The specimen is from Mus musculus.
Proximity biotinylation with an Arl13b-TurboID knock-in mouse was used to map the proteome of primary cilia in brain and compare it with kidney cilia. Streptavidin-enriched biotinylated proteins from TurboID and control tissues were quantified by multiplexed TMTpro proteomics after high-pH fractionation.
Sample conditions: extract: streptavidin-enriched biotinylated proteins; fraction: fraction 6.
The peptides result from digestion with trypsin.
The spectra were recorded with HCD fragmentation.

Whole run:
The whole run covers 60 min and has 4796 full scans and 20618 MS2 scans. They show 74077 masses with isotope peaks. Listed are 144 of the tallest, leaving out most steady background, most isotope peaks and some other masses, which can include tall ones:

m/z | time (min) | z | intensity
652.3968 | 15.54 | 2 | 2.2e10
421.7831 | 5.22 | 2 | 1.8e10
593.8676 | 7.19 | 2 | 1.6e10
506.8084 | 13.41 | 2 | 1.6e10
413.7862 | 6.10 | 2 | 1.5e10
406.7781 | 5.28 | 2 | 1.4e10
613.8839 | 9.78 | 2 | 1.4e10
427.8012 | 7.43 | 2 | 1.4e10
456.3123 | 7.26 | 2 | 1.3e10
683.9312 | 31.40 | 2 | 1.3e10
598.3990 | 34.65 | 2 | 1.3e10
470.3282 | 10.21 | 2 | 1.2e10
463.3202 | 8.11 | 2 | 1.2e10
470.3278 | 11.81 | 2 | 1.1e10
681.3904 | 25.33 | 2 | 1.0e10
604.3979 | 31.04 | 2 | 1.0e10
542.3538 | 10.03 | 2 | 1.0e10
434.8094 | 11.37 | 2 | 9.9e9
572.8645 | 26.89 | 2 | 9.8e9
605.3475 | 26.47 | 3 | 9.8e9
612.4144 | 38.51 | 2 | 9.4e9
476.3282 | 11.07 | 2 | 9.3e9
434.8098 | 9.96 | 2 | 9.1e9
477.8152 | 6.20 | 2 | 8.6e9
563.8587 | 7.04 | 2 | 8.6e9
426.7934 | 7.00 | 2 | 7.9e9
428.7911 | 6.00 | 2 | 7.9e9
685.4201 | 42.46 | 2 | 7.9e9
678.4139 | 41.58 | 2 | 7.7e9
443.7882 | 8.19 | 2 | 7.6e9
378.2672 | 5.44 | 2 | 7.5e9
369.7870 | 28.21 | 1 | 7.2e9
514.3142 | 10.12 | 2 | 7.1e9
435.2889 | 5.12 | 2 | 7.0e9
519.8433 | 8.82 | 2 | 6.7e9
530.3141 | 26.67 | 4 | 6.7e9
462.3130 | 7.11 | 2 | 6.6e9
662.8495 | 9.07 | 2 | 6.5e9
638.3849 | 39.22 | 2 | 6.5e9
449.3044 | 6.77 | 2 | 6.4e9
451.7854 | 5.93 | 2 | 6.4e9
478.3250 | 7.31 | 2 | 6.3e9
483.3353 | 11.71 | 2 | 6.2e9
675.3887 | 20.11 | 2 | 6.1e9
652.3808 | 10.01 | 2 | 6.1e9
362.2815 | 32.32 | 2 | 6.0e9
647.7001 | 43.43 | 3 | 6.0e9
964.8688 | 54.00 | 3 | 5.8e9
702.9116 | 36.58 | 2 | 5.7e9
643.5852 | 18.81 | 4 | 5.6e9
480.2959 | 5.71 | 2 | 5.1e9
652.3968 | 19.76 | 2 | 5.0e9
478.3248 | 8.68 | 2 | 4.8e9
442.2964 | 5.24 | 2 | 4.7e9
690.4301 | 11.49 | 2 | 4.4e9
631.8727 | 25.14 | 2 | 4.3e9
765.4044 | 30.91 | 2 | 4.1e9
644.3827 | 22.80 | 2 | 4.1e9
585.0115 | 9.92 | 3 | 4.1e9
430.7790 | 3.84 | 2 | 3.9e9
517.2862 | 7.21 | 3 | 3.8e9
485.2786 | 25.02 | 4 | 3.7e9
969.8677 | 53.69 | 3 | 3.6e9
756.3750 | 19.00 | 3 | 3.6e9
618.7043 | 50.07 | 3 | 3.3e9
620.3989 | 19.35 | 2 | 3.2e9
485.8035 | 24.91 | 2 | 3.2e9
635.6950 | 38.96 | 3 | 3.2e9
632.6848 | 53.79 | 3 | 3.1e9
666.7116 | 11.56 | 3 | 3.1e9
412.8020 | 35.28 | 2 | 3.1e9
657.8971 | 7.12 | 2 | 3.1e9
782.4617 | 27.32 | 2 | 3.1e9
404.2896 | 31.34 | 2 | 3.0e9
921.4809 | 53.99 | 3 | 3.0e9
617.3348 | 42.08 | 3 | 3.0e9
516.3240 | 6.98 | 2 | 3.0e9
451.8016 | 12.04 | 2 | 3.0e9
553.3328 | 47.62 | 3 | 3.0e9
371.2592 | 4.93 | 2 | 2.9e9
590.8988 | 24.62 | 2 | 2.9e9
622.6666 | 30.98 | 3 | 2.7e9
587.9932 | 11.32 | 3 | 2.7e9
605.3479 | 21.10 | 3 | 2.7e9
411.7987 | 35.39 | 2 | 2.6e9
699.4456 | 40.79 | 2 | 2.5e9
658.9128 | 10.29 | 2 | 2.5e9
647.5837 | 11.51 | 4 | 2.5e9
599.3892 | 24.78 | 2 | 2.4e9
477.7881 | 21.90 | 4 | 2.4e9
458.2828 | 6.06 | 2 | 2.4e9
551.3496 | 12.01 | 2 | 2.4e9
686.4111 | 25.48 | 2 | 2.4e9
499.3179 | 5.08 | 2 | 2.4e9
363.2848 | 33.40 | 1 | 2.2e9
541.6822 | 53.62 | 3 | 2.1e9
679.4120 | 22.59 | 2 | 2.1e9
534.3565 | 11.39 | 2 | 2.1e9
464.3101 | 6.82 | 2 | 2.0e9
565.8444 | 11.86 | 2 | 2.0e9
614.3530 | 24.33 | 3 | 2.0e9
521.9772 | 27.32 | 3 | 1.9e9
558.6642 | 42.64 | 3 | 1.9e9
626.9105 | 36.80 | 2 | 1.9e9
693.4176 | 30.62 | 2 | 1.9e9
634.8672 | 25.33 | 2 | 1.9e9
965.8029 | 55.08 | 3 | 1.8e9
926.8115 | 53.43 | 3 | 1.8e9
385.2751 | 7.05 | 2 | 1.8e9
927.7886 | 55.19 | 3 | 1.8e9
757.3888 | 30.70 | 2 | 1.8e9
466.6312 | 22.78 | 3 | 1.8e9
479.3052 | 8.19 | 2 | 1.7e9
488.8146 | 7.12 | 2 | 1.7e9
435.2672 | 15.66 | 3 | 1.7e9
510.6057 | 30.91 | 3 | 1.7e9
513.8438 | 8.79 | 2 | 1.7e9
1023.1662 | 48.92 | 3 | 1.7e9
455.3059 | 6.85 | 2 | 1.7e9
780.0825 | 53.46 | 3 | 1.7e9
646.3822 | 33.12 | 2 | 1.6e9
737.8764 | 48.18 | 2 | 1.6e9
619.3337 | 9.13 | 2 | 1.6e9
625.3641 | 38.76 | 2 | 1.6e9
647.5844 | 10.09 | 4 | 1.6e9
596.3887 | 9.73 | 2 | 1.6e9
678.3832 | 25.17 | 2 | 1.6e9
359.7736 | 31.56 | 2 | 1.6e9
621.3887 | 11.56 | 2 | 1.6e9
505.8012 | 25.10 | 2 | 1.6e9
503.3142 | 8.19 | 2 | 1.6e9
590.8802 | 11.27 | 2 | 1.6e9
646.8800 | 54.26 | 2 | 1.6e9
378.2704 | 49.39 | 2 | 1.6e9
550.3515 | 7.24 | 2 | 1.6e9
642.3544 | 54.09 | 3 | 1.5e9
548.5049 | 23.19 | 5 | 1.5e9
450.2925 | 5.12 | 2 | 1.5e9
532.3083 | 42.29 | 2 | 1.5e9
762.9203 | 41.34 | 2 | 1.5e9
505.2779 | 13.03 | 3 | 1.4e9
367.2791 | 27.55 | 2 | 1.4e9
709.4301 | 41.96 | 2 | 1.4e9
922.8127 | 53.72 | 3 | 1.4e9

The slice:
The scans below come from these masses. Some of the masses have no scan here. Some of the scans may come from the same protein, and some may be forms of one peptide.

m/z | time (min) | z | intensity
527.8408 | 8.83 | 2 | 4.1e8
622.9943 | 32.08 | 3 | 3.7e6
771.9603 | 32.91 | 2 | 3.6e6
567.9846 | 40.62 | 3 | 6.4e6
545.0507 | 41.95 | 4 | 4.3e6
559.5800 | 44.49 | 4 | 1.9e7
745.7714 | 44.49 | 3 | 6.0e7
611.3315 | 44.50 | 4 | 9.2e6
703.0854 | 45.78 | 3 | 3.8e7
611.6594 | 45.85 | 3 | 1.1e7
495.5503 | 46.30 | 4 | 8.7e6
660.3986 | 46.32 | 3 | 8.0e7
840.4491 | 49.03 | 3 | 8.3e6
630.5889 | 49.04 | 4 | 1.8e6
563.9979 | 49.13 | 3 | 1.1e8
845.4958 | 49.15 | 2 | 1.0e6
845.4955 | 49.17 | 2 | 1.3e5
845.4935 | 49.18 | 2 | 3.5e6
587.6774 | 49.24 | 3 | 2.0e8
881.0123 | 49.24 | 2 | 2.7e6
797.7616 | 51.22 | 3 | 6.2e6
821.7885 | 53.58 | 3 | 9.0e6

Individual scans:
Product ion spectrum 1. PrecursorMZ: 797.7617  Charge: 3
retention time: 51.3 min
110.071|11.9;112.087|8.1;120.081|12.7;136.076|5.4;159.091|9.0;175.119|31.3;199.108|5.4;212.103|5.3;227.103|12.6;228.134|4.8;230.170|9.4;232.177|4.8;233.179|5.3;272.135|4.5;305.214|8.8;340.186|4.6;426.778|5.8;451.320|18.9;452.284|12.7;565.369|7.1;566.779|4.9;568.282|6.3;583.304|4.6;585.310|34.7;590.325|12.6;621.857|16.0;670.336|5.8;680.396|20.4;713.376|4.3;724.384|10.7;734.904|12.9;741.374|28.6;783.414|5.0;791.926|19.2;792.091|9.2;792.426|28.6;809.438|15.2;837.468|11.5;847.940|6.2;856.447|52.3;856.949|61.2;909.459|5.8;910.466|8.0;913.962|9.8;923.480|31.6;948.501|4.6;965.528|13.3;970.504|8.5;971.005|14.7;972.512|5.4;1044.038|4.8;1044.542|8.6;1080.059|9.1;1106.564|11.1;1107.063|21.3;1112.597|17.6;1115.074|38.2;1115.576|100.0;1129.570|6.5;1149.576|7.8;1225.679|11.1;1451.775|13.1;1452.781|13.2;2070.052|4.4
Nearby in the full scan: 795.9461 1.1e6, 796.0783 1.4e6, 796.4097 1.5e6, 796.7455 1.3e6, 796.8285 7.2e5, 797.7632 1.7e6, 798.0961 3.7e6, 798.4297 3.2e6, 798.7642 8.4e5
Possible peptides:
- [TMTpro]-FIDENPELFQLRPAQNR, 0.99
Marked peaks: imm. R-NH3 at 112.087, imm. F at 120.081, y1 at 175.119, internal-PE-CO at 199.108, internal-NP at 212.103, internal-PE at 227.103, y2-NH3 at 272.135, intact tag at 305.214, internal-PEL at 340.186, b1 at 452.284, b2 at 565.369, y5-NH3 at 568.282, y5 at 585.310, y10 2+ at 621.857, b3 at 680.396, y6-NH3 at 724.384, y12 2+ at 734.904, y13-NH3 2+ at 783.414, y13 2+ at 791.926, precursor-NH3 3+ at 792.091, y13 2+ M+1 at 792.426, b4 at 809.438, y7-NH3 at 837.468, y14-NH3 2+ at 847.940, y14 2+ at 856.447, y14 2+ M+1 at 856.949, y15 2+ at 913.962, b5 at 923.480, y8-NH3 at 965.528, y16 2+ at 970.504, y16 2+ M+1 at 971.005, y9-NH3 at 1112.597, b7 at 1149.576, y10-NH3 at 1225.679, y12-NH3 at 1451.775, y12-NH3 M+1 at 1452.781

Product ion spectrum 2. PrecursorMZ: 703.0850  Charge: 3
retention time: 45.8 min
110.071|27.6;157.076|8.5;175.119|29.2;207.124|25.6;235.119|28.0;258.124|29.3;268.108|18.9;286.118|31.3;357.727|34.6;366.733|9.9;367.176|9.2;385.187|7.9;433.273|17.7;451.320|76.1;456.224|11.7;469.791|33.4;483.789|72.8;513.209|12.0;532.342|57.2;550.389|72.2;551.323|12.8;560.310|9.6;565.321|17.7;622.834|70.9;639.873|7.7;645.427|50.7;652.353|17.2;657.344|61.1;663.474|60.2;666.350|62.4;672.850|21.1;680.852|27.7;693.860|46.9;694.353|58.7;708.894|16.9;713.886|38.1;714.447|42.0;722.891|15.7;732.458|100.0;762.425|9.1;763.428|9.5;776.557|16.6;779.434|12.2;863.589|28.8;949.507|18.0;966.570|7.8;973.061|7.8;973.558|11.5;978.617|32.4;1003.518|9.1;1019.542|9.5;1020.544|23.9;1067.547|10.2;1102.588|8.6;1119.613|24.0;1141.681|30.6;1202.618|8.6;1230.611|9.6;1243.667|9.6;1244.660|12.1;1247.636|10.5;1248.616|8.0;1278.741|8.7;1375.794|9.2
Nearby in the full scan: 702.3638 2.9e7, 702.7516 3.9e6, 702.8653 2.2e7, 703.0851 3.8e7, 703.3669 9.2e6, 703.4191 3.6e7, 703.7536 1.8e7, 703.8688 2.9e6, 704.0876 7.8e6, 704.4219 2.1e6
Possible peptides:
- [TMTpro]-GAVISPHYDSLLVK[TMTpro], 0.99
Marked peaks: imm. H at 110.071, internal-PH-CO at 207.124, internal-PH at 235.119, b2 at 433.273, y1 at 451.320, b7 2+ at 483.789, internal-PHYD at 513.209, b3 at 532.342, y2 at 550.389, b8 2+ at 565.321, b9 2+ at 622.834, y8 2+ at 639.873, b4 at 645.427, b10-H2O 2+ at 657.344, y3 at 663.474, b10 2+ at 666.350, b11-H2O 2+ at 713.886, b5-H2O at 714.447, b11 2+ at 722.891, b5 at 732.458, y4 at 776.557, b12 2+ at 779.434, y5 at 863.589, b7 at 966.570, y6 at 978.617, y7 at 1141.681, b9 at 1244.660, y8 at 1278.741, y9 at 1375.794

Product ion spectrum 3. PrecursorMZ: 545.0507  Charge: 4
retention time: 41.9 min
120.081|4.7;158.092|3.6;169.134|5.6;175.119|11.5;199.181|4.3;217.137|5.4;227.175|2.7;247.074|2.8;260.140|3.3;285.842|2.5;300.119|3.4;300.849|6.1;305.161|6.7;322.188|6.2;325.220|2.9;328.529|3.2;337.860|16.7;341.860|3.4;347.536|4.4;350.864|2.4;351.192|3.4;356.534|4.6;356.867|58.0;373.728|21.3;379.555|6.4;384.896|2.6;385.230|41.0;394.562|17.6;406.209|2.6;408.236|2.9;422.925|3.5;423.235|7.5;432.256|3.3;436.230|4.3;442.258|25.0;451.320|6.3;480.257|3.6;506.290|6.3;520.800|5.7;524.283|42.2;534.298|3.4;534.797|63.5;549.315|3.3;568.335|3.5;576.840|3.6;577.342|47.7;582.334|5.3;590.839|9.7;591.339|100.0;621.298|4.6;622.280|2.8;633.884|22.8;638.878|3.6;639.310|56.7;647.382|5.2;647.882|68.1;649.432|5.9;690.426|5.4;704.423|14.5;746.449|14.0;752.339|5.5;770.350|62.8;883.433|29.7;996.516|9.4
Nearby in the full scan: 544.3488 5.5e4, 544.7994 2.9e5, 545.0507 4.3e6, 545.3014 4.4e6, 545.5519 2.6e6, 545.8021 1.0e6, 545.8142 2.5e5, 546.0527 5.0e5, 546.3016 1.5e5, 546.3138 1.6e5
Possible peptides:
- [TMTpro]-AVRN[Deamidated]HQGLLLMDTTFR, 0.95
Marked peaks: imm. F at 120.081, y1-NH3 at 158.092, y1 at 175.119, internal-LL-CO at 199.181, internal-LL at 227.175, internal-MD at 247.074, y2-NH3 at 305.161, y2 at 322.188, b6 3+ at 337.860, b7 3+ at 356.867, b4 2+ at 373.728, b8 3+ at 394.562, y3-NH3 at 406.209, y3 at 423.235, b9 3+ at 432.256, internal-HQGL at 436.230, b5 2+ at 442.258, b6 2+ at 506.290, y4 at 524.283, b7 2+ at 534.797, b8-H2O 2+ at 582.334, b8 2+ at 591.339, y5-H2O at 621.298, y5-NH3 at 622.280, b9-H2O 2+ at 638.878, y5 at 639.310, b9 2+ at 647.882, b10 2+ at 704.423, b4 at 746.449, y6-H2O at 752.339, y6 at 770.350, y7 at 883.433, y8 at 996.516

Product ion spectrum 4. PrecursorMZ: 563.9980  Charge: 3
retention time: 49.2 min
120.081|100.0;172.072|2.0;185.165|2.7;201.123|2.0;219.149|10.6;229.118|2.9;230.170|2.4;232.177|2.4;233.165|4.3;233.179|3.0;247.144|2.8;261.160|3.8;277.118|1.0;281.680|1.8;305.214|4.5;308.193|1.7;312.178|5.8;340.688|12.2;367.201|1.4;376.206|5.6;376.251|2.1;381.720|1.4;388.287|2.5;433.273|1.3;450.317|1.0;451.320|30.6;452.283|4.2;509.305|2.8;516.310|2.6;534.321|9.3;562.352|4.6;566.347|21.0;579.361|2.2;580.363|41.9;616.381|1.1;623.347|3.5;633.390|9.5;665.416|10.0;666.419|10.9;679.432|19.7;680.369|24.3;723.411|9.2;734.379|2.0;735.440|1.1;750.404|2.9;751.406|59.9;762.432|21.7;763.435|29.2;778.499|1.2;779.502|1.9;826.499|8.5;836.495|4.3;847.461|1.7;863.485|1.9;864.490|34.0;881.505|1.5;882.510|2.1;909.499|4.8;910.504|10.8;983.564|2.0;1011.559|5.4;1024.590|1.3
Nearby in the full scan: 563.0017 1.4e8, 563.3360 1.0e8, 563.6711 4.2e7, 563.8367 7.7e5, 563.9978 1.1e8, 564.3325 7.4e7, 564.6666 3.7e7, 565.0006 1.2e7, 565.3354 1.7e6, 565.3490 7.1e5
Possible peptides:
- [TMTpro]-FGNGALFVEK[TMTpro], 0.99
Marked peaks: imm. F at 120.081, internal-GN at 172.072, internal-VE-CO at 201.123, internal-FV-CO at 219.149, internal-VE at 229.118, internal-LF-CO at 233.165, internal-FV at 247.144, internal-LF at 261.160, y2-H2O 2+ at 281.680, intact tag at 305.214, y1 at 451.320, b1 at 452.283, b2 at 509.305, y7 2+ at 534.321, y2-H2O at 562.352, y2 at 580.363, b3 at 623.347, y3 at 679.432, b4 at 680.369, a5 at 723.411, b5-NH3 at 734.379, b5 at 751.406, y4 at 826.499, a6 at 836.495, b6-NH3 at 847.461, b6 at 864.490, a7 at 983.564, b7 at 1011.559

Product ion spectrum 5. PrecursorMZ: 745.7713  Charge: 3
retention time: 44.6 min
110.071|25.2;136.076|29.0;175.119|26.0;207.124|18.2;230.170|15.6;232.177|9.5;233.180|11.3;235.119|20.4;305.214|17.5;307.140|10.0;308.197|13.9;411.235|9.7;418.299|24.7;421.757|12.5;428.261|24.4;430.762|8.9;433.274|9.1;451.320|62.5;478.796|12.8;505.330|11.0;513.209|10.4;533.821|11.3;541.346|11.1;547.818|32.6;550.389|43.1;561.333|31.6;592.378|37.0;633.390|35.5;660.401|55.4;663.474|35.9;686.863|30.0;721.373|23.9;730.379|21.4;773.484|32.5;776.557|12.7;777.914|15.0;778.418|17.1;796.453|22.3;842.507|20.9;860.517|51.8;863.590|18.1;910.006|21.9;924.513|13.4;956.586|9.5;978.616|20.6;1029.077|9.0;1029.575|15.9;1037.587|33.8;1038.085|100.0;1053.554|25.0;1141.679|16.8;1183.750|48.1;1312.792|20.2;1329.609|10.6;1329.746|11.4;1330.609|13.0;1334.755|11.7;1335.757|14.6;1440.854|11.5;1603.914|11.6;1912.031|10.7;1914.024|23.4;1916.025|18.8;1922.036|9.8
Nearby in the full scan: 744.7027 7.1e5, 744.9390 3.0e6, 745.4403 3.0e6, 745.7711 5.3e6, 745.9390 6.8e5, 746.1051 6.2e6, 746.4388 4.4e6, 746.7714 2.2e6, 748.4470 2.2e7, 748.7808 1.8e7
Against scan 2, this peptide measures about 128.06 Da heavier. Shared peaks include scan 2's y1, y2, y3, y4, y5, y6 and y7. Moved by the same mass, divided by the ion's charge: that scan's b2 to 561.333 (b3 here), b3 to 660.401 (b4 here), b4 to 773.484 (b5 here), b5 to 860.517 (b6 here), b7 2+ to 547.818 (b8 2+ here).
Possible peptides:
- [TMTpro]-QGAVISPHYDSLLVK[TMTpro], 0.99
Marked peaks: imm. H at 110.071, imm. Y at 136.076, internal-PH-CO at 207.124, internal-PH at 235.119, intact tag at 305.214, b1 at 433.274, y1 at 451.320, internal-PHYD at 513.209, b8 2+ at 547.818, y2 at 550.389, b3 at 561.333, b4 at 660.401, y3 at 663.474, b10 2+ at 686.863, b11-H2O 2+ at 721.373, b11 2+ at 730.379, b5 at 773.484, y4 at 776.557, b12-H2O 2+ at 777.914, b12-H2O 2+ M+1 at 778.418, b6-H2O at 842.507, b6 at 860.517, y5 at 863.590, y6 at 978.616, y7 at 1141.679

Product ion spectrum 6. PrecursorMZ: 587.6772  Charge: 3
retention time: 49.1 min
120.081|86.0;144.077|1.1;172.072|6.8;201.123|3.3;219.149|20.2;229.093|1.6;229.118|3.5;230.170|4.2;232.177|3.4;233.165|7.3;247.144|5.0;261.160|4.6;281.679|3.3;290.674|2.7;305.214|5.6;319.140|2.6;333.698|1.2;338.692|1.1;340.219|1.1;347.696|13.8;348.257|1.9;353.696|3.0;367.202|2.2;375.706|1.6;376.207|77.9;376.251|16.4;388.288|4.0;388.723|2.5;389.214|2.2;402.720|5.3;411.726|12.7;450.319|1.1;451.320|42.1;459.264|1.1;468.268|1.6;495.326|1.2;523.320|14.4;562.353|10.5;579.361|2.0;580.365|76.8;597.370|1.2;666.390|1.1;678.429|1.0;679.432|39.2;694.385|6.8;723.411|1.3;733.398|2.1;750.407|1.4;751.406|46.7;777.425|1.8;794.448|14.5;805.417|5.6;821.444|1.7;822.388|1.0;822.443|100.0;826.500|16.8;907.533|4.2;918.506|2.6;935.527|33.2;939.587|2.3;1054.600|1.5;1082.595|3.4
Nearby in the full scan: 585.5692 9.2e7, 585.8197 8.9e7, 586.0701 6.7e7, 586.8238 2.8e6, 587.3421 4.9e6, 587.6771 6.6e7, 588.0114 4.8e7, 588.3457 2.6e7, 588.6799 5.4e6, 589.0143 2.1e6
Against scan 4, the neutral mass is about 71.04 Da heavier. Recurring here: scan 4's y1, y2, y3 and y4. Shifted by that mass: scan 4's b1 to 523.320 (b2 here), b3 to 694.385 (b4 here), b4 to 751.406 (b5 here), b5 to 822.443 (b6 here), b6 to 935.527 (b7 here).
Possible peptides:
- [TMTpro]-AFGNGALFVEK[TMTpro], 0.99
Marked peaks: imm. F at 120.081, internal-GN-CO at 144.077, internal-GN at 172.072, internal-VE-CO at 201.123, internal-FV-CO at 219.149, internal-GNG at 229.093, internal-VE at 229.118, internal-LF-CO at 233.165, internal-FV at 247.144, internal-LF at 261.160, y2-H2O 2+ at 281.679, intact tag at 305.214, internal-FGN at 319.140, y3 2+ at 340.219, a1 at 348.257, b1 at 376.251, y1 at 451.320, a2 at 495.326, b2 at 523.320, y2-H2O at 562.353, y2 at 580.365, a4 at 666.390, y3 at 679.432, b4 at 694.385, a5 at 723.411, b5-H2O at 733.398, b5 at 751.406, a6 at 794.448, b6-NH3 at 805.417, b6 at 822.443, y4 at 826.500, a7 at 907.533, b7-NH3 at 918.506, b7 at 935.527, y5 at 939.587, a8 at 1054.600, b8 at 1082.595

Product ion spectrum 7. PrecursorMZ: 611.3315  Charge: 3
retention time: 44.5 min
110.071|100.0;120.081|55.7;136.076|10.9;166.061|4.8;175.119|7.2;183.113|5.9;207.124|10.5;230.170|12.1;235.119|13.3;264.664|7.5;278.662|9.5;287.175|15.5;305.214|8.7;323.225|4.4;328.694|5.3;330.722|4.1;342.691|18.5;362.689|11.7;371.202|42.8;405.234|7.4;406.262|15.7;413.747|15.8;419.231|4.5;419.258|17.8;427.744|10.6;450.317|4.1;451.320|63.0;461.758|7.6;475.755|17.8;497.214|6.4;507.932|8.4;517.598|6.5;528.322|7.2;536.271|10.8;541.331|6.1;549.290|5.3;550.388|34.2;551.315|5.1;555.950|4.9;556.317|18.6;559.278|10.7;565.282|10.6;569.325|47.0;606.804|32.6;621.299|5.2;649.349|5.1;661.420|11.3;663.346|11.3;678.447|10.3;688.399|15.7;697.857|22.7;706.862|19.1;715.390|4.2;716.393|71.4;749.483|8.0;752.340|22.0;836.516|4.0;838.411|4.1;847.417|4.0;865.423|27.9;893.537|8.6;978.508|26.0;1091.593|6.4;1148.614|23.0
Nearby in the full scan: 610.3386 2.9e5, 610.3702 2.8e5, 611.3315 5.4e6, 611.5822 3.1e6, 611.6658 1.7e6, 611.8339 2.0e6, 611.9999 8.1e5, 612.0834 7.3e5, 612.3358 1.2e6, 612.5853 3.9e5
Possible peptides:
- [TMTpro]-NHQGLLLMDT[Dehydrated]TFR, 0.35
- [TMTpro]-NHQGLLLMDTT[Dehydrated]FR, 0.35
- [TMTpro]-NHQGLLLMD[Dehydrated]TTFR, 0.20
The doubt is over which residue is modified.
Marked peaks, assuming the first: imm. H at 110.071, imm. F at 120.081, y1 at 175.119, b2 2+ at 278.662, intact tag at 305.214, b3 2+ at 342.691, b4-NH3 2+ at 362.689, b4 2+ at 371.202, b5-NH3 2+ at 419.231, b1 at 419.258, b5 2+ at 427.744, a2 at 528.322, b2 at 556.317, y5 at 621.299, y6 at 752.340, y7-H2O at 847.417, y7 at 865.423, y8 at 978.508, y9 at 1091.593, y10 at 1148.614

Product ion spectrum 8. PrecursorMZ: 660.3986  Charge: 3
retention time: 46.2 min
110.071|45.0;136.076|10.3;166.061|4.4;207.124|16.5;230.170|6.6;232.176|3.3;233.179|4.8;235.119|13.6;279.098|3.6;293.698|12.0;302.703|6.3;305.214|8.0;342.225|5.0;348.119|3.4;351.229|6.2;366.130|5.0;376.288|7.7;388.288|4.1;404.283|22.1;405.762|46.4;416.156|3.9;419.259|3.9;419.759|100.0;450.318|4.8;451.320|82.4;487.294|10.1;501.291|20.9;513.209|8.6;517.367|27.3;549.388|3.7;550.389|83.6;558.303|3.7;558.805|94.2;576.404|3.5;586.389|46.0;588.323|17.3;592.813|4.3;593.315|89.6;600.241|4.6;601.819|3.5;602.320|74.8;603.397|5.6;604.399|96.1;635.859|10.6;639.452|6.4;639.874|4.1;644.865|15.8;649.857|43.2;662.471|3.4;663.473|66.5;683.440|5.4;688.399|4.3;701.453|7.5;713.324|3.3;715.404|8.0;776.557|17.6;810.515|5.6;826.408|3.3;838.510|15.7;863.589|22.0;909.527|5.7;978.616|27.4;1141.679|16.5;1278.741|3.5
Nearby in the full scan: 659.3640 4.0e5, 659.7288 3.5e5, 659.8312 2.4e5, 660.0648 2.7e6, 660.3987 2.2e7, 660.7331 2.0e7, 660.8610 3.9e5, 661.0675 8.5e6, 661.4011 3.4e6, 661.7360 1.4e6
Relative to scan 2, the neutral mass is about 128.06 Da lighter. Shared peaks include that scan's y2, y3, y4, y5, y6, y7, y8 and y8 2+. Moved by the same mass, divided by the ion's charge: that scan's b3 to 404.283 (b1 here), b4 to 517.367 (b2 here), b5 to 604.399 (b3 here), b7 to 838.510 (b5 here), b7 2+ to 419.759 (b5 2+ here).
Possible peptides:
- [TMTpro]-VISPHYDSLLVK[TMTpro], 0.99
Marked peaks: imm. H at 110.071, imm. Y at 136.076, internal-PH-CO at 207.124, internal-PH at 235.119, internal-YD at 279.098, intact tag at 305.214, internal-YDS-H2O at 348.119, internal-YDS at 366.130, a1 at 376.288, b1 at 404.283, internal-HYD at 416.156, b5 2+ at 419.759, y1 at 451.320, b6 2+ at 501.291, internal-PHYD at 513.209, b2 at 517.367, y2 at 550.389, b7 2+ at 558.805, a3 at 576.404, b3-H2O at 586.389, b8-H2O 2+ at 593.315, internal-PHYDS at 600.241, b8 2+ at 602.320, b3 at 604.399, y8 2+ at 639.874, b9-H2O 2+ at 649.857, y3 at 663.473, b4-H2O at 683.440, y9 2+ at 688.399, b4 at 701.453, internal-PHYDSL at 713.324, b10 2+ at 715.404, y4 at 776.557, a5 at 810.515, b5 at 838.510, y5 at 863.589, y6 at 978.616, y7 at 1141.679, y8 at 1278.741

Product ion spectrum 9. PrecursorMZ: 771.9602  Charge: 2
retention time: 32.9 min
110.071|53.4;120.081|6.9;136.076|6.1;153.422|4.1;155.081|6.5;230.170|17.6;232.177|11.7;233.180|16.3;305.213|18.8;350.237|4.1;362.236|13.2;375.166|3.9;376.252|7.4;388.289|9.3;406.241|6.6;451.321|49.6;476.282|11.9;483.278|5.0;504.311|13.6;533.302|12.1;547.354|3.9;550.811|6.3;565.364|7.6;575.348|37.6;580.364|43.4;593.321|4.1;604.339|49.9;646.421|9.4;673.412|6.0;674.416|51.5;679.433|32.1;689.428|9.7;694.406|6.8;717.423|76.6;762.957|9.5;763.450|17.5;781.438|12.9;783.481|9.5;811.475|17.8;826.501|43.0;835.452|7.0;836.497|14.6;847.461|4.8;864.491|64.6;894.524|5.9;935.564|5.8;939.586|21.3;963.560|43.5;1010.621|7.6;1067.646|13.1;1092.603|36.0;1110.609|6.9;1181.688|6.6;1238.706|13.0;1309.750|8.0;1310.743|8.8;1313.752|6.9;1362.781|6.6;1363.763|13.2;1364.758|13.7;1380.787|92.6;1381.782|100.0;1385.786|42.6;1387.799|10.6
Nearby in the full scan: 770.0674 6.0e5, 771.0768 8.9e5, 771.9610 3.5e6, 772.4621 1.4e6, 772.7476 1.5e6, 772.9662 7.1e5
Against scan 4, the neutral mass is about 147.07 Da lighter. Recurring here: scan 4's y1, y2, y3 and y4. Moved by the same mass: that scan's b2 to 362.236 (b1 here), b3 to 476.282 (b2 here), b4 to 533.302 (b3 here), b5 to 604.339 (b4 here), b6 to 717.423 (b5 here).
Possible peptides:
- [TMTpro]-GNGALFVEK[TMTpro], 0.99
Marked peaks: imm. F at 120.081, intact tag at 305.213, b1 at 362.236, y1 at 451.321, b2 at 476.282, b3 at 533.302, y2 at 580.364, b4 at 604.339, y3 at 679.433, a5 at 689.428, b5 at 717.423, precursor-H2O 2+ at 762.957, precursor-NH3 2+ at 763.450, y4 at 826.501, a6 at 836.497, b6-NH3 at 847.461, b6 at 864.491, a7 at 935.564, y5 at 939.586, b7 at 963.560, y6 at 1010.621, y7 at 1067.646, b8 at 1092.603, y8 at 1181.688

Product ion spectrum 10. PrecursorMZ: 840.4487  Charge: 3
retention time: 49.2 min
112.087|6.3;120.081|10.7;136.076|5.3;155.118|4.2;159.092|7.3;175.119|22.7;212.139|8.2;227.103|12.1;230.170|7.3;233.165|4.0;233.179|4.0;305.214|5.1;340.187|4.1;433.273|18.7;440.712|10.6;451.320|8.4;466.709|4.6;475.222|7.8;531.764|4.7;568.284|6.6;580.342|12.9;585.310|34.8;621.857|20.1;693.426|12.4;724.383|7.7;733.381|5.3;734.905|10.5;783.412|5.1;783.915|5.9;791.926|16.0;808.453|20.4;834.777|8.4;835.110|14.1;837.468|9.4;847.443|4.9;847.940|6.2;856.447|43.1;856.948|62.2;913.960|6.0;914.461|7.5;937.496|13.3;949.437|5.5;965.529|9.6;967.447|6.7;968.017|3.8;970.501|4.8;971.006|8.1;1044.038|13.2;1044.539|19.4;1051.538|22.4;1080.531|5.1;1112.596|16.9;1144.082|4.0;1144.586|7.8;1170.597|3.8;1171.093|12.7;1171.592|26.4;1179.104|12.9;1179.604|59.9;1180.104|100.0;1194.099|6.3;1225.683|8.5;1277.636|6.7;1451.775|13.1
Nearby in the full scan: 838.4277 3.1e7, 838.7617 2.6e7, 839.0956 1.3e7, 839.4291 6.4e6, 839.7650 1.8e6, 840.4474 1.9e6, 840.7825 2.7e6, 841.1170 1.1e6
Relative to scan 1, this peptide measures about 128.06 Da heavier. Recurring here: scan 1's y1, y5, y10 2+, y12 2+, y13 2+, y14 2+, y15 2+ and y16 2+. Shifted by that mass: scan 1's b1 to 580.342 (b2 here), b2 to 693.426 (b3 here), b3 to 808.453 (b4 here), b4 to 937.496 (b5 here), b5 to 1051.538 (b6 here).
Possible peptides:
- [TMTpro]-QFIDENPELFQLRPAQNR, 0.99
Marked peaks: imm. R-NH3 at 112.087, imm. F at 120.081, y1 at 175.119, internal-PE at 227.103, intact tag at 305.214, internal-PEL at 340.187, b1 at 433.273, y5-NH3 at 568.284, b2 at 580.342, y5 at 585.310, y10 2+ at 621.857, b3 at 693.426, y6-NH3 at 724.383, y12 2+ at 734.905, y13-NH3 2+ at 783.412, y13-NH3 2+ M+1 at 783.915, y13 2+ at 791.926, b4 at 808.453, precursor-NH3 3+ at 834.777, precursor-NH3 3+ M+1 at 835.110, y7-NH3 at 837.468, y14-H2O 2+ at 847.443, y14-NH3 2+ at 847.940, y14 2+ at 856.447, y14 2+ M+1 at 856.948, y15 2+ at 913.960, y15 2+ M+1 at 914.461, b5 at 937.496, y8-NH3 at 965.529, b13 2+ at 968.017, y16 2+ at 970.501, y16 2+ M+1 at 971.006, y17 2+ at 1044.038, y17 2+ M+1 at 1044.539, b6 at 1051.538, y9-NH3 at 1112.596, y10-NH3 at 1225.683, b8 at 1277.636, y12-NH3 at 1451.775

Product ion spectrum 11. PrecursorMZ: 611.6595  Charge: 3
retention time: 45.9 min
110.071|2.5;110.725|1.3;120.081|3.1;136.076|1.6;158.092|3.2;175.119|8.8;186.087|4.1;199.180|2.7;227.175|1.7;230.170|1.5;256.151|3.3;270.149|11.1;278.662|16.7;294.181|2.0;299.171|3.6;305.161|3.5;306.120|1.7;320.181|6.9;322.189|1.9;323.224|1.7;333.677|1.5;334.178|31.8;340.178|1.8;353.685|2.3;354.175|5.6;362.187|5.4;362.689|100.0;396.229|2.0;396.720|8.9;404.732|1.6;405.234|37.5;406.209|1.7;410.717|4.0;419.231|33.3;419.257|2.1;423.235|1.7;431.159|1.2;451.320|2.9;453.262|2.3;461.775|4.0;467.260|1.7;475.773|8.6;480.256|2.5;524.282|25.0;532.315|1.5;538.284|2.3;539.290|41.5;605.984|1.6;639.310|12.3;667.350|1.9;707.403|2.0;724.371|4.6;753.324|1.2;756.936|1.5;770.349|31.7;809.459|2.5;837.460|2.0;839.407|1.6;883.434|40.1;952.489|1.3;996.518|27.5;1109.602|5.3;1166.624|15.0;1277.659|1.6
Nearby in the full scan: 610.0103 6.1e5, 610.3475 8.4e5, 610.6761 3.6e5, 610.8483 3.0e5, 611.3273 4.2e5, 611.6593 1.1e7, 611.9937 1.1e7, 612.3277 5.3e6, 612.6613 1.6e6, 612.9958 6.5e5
Possible peptides:
- [TMTpro]-N[Ammonia-loss]HQGLLLMDTTFR, 0.40
- [TMTpro]-NHQ[Ammonia-loss]GLLLMDTTFR, 0.25
The doubt is over which residue is modified.
Marked peaks, assuming the first: imm. H at 110.071, imm. F at 120.081, y1-NH3 at 158.092, y1 at 175.119, internal-QG at 186.087, internal-LL-CO at 199.180, internal-LL at 227.175, b2 2+ at 270.149, internal-QGL at 299.171, y2-NH3 at 305.161, y2 at 322.189, b3 2+ at 334.178, b4-H2O 2+ at 353.685, b4-NH3 2+ at 354.175, b4 2+ at 362.689, y3-NH3 at 406.209, b5-NH3 2+ at 410.717, b5 2+ at 419.231, y3 at 423.235, b6-NH3 2+ at 467.260, b6 2+ at 475.773, y4 at 524.282, b7 2+ at 532.315, b2 at 539.290, precursor-NH3 3+ at 605.984, y5 at 639.310, b3 at 667.350, b4 at 724.371, y6-NH3 at 753.324, y6 at 770.349, a5 at 809.459, b5 at 837.460, y7 at 883.434, y8 at 996.518, y9 at 1109.602, y10 at 1166.624, y11-NH3 at 1277.659

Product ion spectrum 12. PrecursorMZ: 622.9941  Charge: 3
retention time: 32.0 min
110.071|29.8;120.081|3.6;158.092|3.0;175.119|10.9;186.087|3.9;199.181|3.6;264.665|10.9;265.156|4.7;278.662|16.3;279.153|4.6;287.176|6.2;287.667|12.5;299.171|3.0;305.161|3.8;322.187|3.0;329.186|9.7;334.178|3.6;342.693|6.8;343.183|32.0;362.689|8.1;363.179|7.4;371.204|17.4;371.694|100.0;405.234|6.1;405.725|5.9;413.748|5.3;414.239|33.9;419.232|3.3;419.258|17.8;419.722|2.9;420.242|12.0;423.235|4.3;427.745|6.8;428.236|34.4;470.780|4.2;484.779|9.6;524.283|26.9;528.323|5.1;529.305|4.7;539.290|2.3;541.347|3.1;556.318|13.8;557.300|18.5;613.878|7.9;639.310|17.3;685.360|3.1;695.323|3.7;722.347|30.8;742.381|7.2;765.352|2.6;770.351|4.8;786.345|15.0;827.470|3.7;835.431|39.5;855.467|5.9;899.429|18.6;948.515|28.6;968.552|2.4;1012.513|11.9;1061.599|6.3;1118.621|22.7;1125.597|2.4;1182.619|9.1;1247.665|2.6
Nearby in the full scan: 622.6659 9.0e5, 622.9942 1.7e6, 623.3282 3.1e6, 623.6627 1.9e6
Compared with scan 3, this peptide measures about 310.21 Da lighter. Shared peaks include scan 3's y1, y2, y3, y4 and y5.
Possible peptides:
- [TMTpro]-NHQ[Deamidated]GLLLM[Oxidation]DTTFR, 0.55
- [TMTpro]-N[Deamidated]HQGLLLM[Oxidation]DTTFR, 0.45
The doubt is over which residue is modified.
Marked peaks, assuming the first: imm. H at 110.071, imm. F at 120.081, y1-NH3 at 158.092, y1 at 175.119, b2 2+ at 278.662, y2-NH3 at 305.161, y2 at 322.187, b3-H2O 2+ at 334.178, b3 2+ at 343.183, b4-H2O 2+ at 362.689, b4-NH3 2+ at 363.179, b4 2+ at 371.694, b5-H2O 2+ at 419.232, b1 at 419.258, b5-NH3 2+ at 419.722, y3 at 423.235, b5 2+ at 428.236, b6 2+ at 484.779, y4 at 524.283, a2 at 528.323, b2-NH3 at 539.290, b2 at 556.318, y5 at 639.310, b3 at 685.360, y6-CH4SO at 722.347, b4 at 742.381, y6 at 786.345, a5 at 827.470, y7-CH4SO at 835.431, b5 at 855.467, y7 at 899.429, y8-CH4SO at 948.515, b6 at 968.552, y8 at 1012.513, y9-CH4SO at 1061.599, y10-CH4SO at 1118.621, y9 at 1125.597, y10 at 1182.619, y11-CH4SO at 1247.665

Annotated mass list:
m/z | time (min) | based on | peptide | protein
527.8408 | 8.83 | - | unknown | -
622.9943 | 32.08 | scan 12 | [TMTpro]-NHQ[Deamidated]GLLLM[Oxidation]DTTFR (site uncertain) | Pc
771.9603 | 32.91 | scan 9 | [TMTpro]-GNGALFVEK[TMTpro] | Pc
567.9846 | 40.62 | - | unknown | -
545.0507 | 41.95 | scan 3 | [TMTpro]-AVRN[Deamidated]HQGLLLMDTTFR | Pc
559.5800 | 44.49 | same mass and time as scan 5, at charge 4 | [TMTpro]-QGAVISPHYDSLLVK[TMTpro] | Pc
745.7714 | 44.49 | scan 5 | [TMTpro]-QGAVISPHYDSLLVK[TMTpro] | Pc
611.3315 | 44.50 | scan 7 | [TMTpro]-NHQGLLLMDT[Dehydrated]TFR (site uncertain) | Pc
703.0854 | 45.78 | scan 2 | [TMTpro]-GAVISPHYDSLLVK[TMTpro] | Pc
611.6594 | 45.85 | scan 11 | [TMTpro]-N[Ammonia-loss]HQGLLLMDTTFR (only a guess) | Pc, if the peptide is right
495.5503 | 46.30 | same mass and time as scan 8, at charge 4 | [TMTpro]-VISPHYDSLLVK[TMTpro] | Pc
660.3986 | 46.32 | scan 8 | [TMTpro]-VISPHYDSLLVK[TMTpro] | Pc
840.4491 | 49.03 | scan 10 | [TMTpro]-QFIDENPELFQLRPAQNR | Pc
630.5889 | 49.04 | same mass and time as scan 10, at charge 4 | [TMTpro]-QFIDENPELFQLRPAQNR | Pc
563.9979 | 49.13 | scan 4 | [TMTpro]-FGNGALFVEK[TMTpro] | Pc
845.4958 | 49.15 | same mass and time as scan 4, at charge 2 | [TMTpro]-FGNGALFVEK[TMTpro] | Pc
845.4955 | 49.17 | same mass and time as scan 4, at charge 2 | [TMTpro]-FGNGALFVEK[TMTpro] | Pc
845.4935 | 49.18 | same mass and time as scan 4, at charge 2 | [TMTpro]-FGNGALFVEK[TMTpro] | Pc
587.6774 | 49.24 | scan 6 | [TMTpro]-AFGNGALFVEK[TMTpro] | Pc
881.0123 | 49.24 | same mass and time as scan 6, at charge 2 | [TMTpro]-AFGNGALFVEK[TMTpro] | Pc
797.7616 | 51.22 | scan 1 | [TMTpro]-FIDENPELFQLRPAQNR | Pc
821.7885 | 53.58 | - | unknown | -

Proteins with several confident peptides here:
- Scans 1, 2, 3, 4, 5, 6, 7, 8, 9, 10 and 12: 10 peptides of Pyruvate carboxylase, mitochondrial (Pc, Q05920). These scans cover residues 227-237, 414-428, 479-496 and 556-571 of its 1178 residues. Scan 11 may belong here too.